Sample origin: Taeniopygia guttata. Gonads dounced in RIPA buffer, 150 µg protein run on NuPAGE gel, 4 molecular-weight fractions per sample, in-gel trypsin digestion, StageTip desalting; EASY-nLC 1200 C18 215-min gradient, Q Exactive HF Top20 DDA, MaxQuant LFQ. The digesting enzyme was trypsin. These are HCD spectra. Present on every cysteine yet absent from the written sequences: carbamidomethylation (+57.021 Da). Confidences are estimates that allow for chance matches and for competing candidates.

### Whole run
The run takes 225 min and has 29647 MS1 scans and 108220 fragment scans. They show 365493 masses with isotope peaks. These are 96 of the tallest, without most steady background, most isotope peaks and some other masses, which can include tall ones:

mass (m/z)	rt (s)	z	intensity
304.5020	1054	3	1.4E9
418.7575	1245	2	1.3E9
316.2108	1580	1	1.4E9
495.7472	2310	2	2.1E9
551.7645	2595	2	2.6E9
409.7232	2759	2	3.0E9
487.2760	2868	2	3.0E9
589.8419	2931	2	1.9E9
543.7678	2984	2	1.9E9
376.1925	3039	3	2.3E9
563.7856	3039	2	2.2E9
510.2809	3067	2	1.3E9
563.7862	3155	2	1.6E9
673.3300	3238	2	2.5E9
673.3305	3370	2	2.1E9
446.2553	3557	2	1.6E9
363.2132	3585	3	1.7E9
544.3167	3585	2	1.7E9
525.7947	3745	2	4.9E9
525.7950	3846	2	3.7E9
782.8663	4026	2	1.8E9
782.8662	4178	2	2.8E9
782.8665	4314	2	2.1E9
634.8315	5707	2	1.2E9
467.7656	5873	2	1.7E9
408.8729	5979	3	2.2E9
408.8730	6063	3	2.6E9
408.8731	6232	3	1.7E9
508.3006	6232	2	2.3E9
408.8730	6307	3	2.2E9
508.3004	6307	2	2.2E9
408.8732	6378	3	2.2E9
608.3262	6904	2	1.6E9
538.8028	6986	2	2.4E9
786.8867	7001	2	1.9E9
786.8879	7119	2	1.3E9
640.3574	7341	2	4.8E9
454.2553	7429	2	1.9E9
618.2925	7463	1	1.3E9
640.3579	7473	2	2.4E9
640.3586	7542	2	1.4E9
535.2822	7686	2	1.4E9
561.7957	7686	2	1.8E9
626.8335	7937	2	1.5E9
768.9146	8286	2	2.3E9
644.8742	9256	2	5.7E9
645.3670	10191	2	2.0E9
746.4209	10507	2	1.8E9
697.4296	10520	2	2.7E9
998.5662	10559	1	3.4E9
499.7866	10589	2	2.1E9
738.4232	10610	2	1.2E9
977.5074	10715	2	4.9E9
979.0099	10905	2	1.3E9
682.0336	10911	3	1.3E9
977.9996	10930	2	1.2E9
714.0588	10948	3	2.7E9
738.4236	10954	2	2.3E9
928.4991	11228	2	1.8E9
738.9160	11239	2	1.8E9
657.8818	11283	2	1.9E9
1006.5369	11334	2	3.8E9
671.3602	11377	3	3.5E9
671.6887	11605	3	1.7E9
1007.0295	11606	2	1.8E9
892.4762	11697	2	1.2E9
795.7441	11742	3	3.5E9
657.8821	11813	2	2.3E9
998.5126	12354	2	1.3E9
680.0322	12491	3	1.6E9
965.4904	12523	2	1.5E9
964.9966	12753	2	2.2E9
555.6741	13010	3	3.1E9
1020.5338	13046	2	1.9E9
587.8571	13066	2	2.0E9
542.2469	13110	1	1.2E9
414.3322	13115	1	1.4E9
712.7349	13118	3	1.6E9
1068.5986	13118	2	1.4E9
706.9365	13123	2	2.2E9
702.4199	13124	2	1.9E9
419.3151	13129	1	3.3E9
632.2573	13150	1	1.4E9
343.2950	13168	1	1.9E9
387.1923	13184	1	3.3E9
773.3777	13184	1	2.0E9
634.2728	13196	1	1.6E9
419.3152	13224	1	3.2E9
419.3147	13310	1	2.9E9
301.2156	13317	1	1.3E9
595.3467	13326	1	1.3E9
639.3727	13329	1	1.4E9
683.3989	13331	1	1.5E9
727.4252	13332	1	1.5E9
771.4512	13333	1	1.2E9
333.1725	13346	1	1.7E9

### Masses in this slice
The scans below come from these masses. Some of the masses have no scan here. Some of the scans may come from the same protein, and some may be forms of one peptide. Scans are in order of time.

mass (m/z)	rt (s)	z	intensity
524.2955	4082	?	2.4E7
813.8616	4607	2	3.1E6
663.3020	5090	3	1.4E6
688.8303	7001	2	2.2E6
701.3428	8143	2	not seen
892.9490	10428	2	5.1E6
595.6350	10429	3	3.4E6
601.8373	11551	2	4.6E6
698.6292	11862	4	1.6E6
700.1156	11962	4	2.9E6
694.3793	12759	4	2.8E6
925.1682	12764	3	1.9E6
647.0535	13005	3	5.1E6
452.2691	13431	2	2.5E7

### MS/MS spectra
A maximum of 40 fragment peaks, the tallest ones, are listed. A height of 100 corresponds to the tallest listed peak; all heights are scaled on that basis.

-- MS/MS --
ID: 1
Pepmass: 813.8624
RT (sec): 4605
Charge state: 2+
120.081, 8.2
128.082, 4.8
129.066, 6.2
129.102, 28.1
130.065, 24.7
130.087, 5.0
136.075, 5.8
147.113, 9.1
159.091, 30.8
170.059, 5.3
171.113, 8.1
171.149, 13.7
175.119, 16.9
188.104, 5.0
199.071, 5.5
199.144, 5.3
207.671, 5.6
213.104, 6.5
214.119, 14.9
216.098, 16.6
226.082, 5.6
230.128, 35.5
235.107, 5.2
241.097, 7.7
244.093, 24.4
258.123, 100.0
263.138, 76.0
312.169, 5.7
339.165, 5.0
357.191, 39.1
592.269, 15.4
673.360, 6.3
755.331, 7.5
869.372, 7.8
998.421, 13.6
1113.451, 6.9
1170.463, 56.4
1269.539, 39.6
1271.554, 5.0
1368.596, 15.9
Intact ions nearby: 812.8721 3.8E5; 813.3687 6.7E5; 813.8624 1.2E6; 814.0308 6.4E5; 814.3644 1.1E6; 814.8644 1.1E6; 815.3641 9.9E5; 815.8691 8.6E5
Ion assignments: 175.119: y1 +R | 592.269: y6 | 755.331: y7 +Y | 869.372: y8 +N | 998.421: y9 +E | 1113.451: y10 +D | 1170.463: y11 +G | 1269.539: y12 +V | 1368.596: y13 +V | 258.123: b2 +WA | 357.191: b3 +V | 230.128: a2 | 171.113: internal-AV | 171.149: internal-VV-CO | 199.144: internal-VV | 216.098: internal-EN-CO | 226.082: internal-EN-H2O | 244.093: internal-EN | 136.075: Y immonium | 159.091: W immonium
Matches:
1) WAVVGDENYGEGSSR as its M+1 isotope - 99%

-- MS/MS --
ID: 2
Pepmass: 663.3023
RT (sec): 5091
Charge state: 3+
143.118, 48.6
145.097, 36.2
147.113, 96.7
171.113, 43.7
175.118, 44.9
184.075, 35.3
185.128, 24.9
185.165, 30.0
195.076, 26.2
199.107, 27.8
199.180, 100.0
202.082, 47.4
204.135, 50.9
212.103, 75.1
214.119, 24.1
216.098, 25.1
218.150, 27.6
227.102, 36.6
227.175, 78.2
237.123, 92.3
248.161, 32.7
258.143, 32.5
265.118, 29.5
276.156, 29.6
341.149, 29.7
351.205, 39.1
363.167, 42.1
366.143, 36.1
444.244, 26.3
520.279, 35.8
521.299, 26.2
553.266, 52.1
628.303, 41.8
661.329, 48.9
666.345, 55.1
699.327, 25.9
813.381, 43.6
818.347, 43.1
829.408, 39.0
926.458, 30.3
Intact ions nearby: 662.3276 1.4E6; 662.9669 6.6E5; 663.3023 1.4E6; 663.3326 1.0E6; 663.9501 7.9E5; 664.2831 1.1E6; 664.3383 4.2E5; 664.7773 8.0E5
Ion assignments: 147.113: y1 +K | 276.156: y2 +E | 553.266: y4 +NY | 666.345: y5 +I | 829.408: y6 +Y | 171.113: b2 +VA | 818.347: b7 | 258.143: y2-H2O | 143.118: a2
Matches:
1) VAM(ox)SHFEPNEYINYEK as its M+1 isotope - 80%
2) VAMSH(ox)FEPNEYINYEK as its M+1 isotope - 5%
The fragments leave the site open.

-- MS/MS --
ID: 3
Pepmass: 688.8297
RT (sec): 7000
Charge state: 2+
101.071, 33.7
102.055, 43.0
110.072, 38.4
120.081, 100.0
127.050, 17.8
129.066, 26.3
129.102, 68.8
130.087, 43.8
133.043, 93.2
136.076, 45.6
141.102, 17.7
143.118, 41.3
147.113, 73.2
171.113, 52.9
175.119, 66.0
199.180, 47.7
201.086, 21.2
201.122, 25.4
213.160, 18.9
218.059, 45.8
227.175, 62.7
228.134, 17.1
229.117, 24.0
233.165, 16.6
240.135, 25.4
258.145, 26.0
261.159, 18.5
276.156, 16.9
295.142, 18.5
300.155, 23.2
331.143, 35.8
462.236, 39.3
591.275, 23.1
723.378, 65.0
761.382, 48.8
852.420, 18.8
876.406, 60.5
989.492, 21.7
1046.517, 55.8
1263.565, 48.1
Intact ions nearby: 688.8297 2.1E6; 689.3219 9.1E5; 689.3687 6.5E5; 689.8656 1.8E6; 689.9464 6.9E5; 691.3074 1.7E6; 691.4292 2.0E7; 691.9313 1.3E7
Ion assignments: 147.113: y1 +K | 276.156: y2 +E | 462.236: y3 +W | 591.275: y4 +Q(deam) | 761.382: y6 +GL | 876.406: y7 +D | 989.492: y8 +L | 1046.517: y9 +G | 1263.565: y11 +GC | 171.113: b2 +IG | 331.143: b3 +C | 129.102: y1-H2O | 130.087: y1-NH3 | 258.145: y2-H2O | 143.118: a2 | 300.155: internal-GLQ(deam) | 102.055: E immonium | 133.043: C(cam) immonium
Matches:
1) IGCGLDGLQ(deam)WEK - 99%

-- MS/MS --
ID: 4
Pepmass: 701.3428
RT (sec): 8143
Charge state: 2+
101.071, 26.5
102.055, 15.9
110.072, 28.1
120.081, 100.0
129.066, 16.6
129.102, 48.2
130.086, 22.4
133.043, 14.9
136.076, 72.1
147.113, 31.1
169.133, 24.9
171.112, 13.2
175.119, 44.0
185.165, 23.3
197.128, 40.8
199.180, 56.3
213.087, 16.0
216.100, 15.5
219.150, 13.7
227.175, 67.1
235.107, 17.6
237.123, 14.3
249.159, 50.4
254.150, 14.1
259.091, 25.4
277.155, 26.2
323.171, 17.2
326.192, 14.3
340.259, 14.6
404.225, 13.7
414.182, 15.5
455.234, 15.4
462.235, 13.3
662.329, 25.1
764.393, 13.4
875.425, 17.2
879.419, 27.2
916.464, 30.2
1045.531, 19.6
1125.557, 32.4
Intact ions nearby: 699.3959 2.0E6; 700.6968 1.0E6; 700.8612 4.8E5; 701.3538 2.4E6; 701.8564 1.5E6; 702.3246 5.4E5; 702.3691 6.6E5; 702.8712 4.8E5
Ion assignments: 147.113: y1 +K | 462.235: y3 +WE | 875.425: y7 | 1045.531: y9 +GL | 197.128: b2 +(+26)-IG | 414.182: b4 +CG | 129.102: y1-H2O | 130.086: y1-NH3 | 169.133: a2 | 101.071: Q immonium | 102.055: E immonium | 133.043: C(cam) immonium
Matches:
1) (+26)-IGCGLDGLQWEK - 85%

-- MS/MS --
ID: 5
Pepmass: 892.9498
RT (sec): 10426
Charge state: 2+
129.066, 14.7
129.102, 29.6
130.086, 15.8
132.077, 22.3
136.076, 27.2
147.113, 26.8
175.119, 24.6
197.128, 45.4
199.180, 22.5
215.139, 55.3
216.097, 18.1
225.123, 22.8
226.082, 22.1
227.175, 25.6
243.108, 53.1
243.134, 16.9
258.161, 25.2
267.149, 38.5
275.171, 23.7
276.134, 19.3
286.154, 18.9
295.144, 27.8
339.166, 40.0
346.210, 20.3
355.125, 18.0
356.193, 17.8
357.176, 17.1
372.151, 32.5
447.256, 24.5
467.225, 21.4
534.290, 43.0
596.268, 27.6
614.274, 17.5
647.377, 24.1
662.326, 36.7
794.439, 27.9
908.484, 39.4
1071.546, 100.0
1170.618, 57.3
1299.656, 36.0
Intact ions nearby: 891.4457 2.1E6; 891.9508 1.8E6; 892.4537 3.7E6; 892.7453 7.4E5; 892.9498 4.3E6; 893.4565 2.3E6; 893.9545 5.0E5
Ion assignments: 147.113: y1 +K | 275.171: y3 +GA | 346.210: y4 +A | 447.256: y5 +T | 534.290: y6 +S | 647.377: y7 +L | 794.439: y8 +F | 908.484: y9 +N | 1071.546: y10 +Y | 1170.618: y11 +V | 1299.656: y12 +E | 243.134: b2 +EI | 357.176: b3 +N | 614.274: b5 +QE | 129.102: y1-H2O | 130.086: y1-NH3 | 225.123: b2-H2O | 339.166: b3-H2O | 467.225: b4-H2O | 596.268: b5-H2O | 215.139: a2 | 129.066: internal-AG | 243.108: internal-NQ | 356.193: internal-INQ | 372.151: internal-NQE | 136.076: Y immonium
Matches:
1) EINQEVYNFLSTAGAK as its M+1 isotope - 99%

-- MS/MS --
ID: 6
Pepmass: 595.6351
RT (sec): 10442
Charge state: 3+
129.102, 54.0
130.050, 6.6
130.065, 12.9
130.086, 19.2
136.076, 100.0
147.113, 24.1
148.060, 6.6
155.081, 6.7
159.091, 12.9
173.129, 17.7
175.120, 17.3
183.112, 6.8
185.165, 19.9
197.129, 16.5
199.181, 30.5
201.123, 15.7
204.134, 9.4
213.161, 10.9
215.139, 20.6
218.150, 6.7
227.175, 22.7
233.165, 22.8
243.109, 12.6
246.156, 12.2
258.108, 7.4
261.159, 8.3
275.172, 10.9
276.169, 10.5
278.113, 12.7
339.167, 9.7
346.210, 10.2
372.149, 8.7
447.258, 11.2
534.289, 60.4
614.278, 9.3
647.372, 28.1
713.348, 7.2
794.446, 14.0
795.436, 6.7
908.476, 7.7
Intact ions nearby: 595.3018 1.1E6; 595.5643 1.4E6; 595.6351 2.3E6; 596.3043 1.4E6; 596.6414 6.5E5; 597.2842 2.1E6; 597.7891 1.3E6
Ion assignments: 147.113: y1 +K | 218.150: y2 +A | 275.172: y3 +G | 346.210: y4 +A | 447.258: y5 +T | 534.289: y6 +S | 647.372: y7 +L | 794.446: y8 +F | 908.476: y9 +N | 614.278: b5 | 713.348: b6 +V | 129.102: y1-H2O | 130.086: y1-NH3 | 201.123: y2-NH3 | 339.167: b3-H2O | 215.139: a2 | 233.165: internal-FL-CO | 243.109: internal-NQ | 258.108: internal-QE | 261.159: internal-FL | 278.113: internal-YN | 372.149: internal-NQE | 136.076: Y immonium
Matches:
1) EINQEVYNFLSTAGAK as its M+1 isotope - 99%

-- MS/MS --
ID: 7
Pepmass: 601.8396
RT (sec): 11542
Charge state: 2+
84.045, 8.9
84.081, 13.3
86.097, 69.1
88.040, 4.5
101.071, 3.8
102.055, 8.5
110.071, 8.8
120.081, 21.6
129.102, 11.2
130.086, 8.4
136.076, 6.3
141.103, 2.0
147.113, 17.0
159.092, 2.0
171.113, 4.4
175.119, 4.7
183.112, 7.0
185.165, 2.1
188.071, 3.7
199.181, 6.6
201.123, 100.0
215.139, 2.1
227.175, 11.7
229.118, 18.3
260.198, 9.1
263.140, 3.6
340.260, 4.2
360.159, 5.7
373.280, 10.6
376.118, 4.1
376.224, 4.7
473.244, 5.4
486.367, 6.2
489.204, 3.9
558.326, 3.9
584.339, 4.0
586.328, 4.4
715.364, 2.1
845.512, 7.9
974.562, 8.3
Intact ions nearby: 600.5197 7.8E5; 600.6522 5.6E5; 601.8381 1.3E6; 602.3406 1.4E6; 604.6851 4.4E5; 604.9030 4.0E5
Ion assignments: 147.113: y1 +K | 260.198: y2 +I | 373.280: y3 +L | 486.367: y4 +I | 845.512: y7 +DML | 974.562: y8 +E | 229.118: b2 +DL | 129.102: y1-H2O | 130.086: y1-NH3 | 88.040: a1 | 201.123: a2 | 199.181: internal-LI-CO | 227.175: internal-LI | 340.260: internal-LIL | 360.159: internal-DML | 376.118: internal-EDM | 473.244: internal-DMLI | 489.204: internal-LEDM | 84.045: E-H2O immonium | 84.081: K-NH3 immonium | 86.097: L/I immonium | 102.055: E immonium
Matches:
1) DLEDMLILIK - 99%

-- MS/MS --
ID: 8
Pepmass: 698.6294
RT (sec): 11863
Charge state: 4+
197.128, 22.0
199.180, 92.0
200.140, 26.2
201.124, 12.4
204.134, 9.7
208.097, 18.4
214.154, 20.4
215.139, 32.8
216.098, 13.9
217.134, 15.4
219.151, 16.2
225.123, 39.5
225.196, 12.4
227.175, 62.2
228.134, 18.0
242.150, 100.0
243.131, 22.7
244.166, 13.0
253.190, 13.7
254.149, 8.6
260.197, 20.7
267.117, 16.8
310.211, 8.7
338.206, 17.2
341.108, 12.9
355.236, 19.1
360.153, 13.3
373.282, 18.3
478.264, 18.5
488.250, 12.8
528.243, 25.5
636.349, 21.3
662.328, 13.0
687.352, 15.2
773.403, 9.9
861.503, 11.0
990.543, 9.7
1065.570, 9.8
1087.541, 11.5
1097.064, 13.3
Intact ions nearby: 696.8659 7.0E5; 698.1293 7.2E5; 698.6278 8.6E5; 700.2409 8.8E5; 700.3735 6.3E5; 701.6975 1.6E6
Ion assignments: 260.197: y2 +IK | 373.282: y3 +L | 861.503: y7 | 990.543: y8 +E | 242.150: b2 +LQ | 355.236: b3 +L | 225.123: b2-NH3 | 338.206: b3-NH3 | 214.154: a2 | 360.153: internal-PFD | 488.250: internal-PFDK
Matches:
1) LQLLEPFDKWDGKDLEDM(ox)LILIK as its M+3 isotope - 90%

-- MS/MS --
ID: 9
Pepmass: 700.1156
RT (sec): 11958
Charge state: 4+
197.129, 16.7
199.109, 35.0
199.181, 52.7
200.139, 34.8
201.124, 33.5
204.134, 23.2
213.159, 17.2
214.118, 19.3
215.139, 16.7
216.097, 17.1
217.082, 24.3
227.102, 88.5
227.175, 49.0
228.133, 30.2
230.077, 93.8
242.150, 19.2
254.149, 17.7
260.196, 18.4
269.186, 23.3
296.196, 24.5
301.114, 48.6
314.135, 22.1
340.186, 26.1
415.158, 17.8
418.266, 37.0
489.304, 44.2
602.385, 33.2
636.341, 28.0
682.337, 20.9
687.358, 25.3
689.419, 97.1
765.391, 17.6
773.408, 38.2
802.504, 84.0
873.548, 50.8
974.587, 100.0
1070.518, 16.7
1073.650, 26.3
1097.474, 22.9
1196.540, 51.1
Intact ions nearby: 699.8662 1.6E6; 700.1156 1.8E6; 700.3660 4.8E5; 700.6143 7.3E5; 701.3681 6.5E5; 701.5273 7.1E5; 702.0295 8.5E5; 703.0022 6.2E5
Ion assignments: 260.196: y2 +LK | 418.266: y4 +GT | 489.304: y5 +A | 602.385: y6 +I | 689.419: y7 +S | 802.504: y8 +L | 873.548: y9 +A | 974.587: y10 +T | 1073.650: y11 +V | 230.077: b2 +ND | 301.114: b3 +A | 415.158: b4 +N | 1097.474: b10 | 1196.540: b11 +V | 201.124: y4-NH3++ | 197.129: internal-TL-H2O | 199.109: internal-PE-CO | 213.159: internal-IV | 215.139: internal-TL | 227.102: internal-PE | 242.150: internal-IAG | 314.135: internal-SPE | 340.186: internal-PEI
Matches:
1) NDANPETHAFVTSPEIVTALSIAGTLK as its M+1 isotope - 99%

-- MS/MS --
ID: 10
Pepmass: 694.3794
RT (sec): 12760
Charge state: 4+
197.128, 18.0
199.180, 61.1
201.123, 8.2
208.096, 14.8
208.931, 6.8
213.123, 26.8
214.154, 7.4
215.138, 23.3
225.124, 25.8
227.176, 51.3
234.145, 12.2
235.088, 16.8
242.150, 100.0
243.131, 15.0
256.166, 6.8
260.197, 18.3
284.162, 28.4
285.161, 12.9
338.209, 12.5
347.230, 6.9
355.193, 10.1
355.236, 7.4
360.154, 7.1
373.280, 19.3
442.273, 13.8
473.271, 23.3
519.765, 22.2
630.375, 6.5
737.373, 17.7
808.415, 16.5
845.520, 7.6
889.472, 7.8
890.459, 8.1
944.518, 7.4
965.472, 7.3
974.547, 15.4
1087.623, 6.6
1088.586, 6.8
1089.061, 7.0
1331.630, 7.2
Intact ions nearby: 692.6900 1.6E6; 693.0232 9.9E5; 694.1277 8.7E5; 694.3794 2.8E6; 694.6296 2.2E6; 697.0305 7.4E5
Ion assignments: 260.197: y2 +IK | 373.280: y3 +L | 845.520: y7 | 974.547: y8 +E | 1087.623: y9 +L | 1088.586: y18++ | 242.150: b2 +LQ | 355.236: b3 +L | 225.124: b2-NH3 | 338.209: b3-NH3 | 214.154: a2 | 360.154: internal-PFD
Matches:
1) LQLLEPFDKWDGKDLEDMLILIK as its M+2 isotope - 90%

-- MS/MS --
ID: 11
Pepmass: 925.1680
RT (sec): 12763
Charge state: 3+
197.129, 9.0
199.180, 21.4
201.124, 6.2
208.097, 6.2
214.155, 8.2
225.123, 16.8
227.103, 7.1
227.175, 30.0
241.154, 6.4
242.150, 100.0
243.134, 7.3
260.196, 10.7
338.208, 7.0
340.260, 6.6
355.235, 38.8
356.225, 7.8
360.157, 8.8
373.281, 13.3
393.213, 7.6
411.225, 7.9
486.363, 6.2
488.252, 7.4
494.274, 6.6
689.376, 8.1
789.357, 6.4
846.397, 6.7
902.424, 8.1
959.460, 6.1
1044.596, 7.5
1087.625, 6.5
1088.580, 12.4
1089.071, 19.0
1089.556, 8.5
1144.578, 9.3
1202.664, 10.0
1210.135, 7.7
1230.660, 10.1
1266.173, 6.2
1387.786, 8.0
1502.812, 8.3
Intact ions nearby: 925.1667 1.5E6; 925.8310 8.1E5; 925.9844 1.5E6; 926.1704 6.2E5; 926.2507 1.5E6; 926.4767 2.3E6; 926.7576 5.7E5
Ion assignments: 260.196: y2 +IK | 373.281: y3 +L | 486.363: y4 +I | 1087.625: y9 | 1202.664: y10 +D | 1387.786: y12 +GK | 1502.812: y13 +D | 1088.580: y18++ | 1266.173: y21++ +LLE | 242.150: b2 +LQ | 355.235: b3 +L | 1144.578: y19-NH3++ | 225.123: b2-NH3 | 338.208: b3-NH3 | 214.155: a2 | 199.180: internal-LL-CO | 227.103: internal-EP | 227.175: internal-LL | 243.134: internal-LE | 340.260: internal-LIL | 360.157: internal-PFD | 488.252: internal-PFDK | 789.357: internal-PFDKWD
Matches:
1) LQLLEPFDKWDGKDLEDMLILIK as its M+1 isotope - 90%

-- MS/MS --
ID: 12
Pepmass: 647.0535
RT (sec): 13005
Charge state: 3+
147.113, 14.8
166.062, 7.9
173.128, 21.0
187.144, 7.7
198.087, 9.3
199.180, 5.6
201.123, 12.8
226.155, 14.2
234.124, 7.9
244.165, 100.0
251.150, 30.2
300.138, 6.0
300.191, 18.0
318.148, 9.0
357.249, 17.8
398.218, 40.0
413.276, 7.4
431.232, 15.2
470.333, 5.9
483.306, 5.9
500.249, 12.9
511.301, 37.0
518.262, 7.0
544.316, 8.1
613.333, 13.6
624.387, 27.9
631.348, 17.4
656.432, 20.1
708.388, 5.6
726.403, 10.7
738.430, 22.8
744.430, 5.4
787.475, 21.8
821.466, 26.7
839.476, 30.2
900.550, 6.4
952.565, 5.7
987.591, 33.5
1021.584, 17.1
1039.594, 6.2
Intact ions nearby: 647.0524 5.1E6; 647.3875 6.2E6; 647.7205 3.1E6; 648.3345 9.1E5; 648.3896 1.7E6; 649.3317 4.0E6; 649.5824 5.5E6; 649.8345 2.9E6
Ion assignments: 147.113: y1 +K | 244.165: y2 +P | 357.249: y3 +I | 470.333: y4 +L | 656.432: y6 +SV | 787.475: y7 +M | 900.550: y8 +L | 987.591: y9 +S | 251.150: b2 +IH | 398.218: b3 +F | 511.301: b4 +I | 624.387: b5 +I | 738.430: b6 +N | 839.476: b7 +T | 952.565: b8 +I | 1039.594: b9 +S | 226.155: y2-H2O | 821.466: b7-H2O | 1021.584: b9-H2O | 726.403: b13-H2O++ | 483.306: a4 | 173.128: internal-IS-CO | 201.123: internal-IS | 300.138: internal-MSV-H2O | 300.191: internal-SVL | 318.148: internal-MSV | 413.276: internal-SVLI | 431.232: internal-LMSV
Matches:
1) IHFIINTISLMSVLIPK - 99%

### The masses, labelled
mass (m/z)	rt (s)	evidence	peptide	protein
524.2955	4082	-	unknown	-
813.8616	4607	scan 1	WAVVGDENYGEGSSR as its M+1 isotope	ACO2
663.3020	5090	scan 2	VAM(ox)SHFEPNEYINYEK as its M+1 isotope (site uncertain)	ACO2
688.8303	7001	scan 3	IGCGLDGLQ(deam)WEK	OARD1
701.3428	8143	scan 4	(+26)-IGCGLDGLQWEK	OARD1
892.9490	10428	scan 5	EINQEVYNFLSTAGAK as its M+1 isotope	ACO2
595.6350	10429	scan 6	EINQEVYNFLSTAGAK as its M+1 isotope	ACO2
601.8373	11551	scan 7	DLEDMLILIK	ACO2
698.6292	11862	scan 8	LQLLEPFDKWDGKDLEDM(ox)LILIK as its M+3 isotope	ACO2
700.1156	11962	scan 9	NDANPETHAFVTSPEIVTALSIAGTLK as its M+1 isotope	ACO2
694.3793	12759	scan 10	LQLLEPFDKWDGKDLEDMLILIK as its M+2 isotope	ACO2
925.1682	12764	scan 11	LQLLEPFDKWDGKDLEDMLILIK as its M+1 isotope	ACO2
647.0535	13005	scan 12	IHFIINTISLMSVLIPK	ORMDL3
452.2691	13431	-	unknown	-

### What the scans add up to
- Scans 1, 2, 5, 6, 7, 8, 9, 10 and 11: 6 peptides of Aconitate hydratase, mitochondrial (ACO2, H0ZI30). These scans cover residues 34-49, 147-162, 482-508, 567-589 and 659-673 of its 785 residues.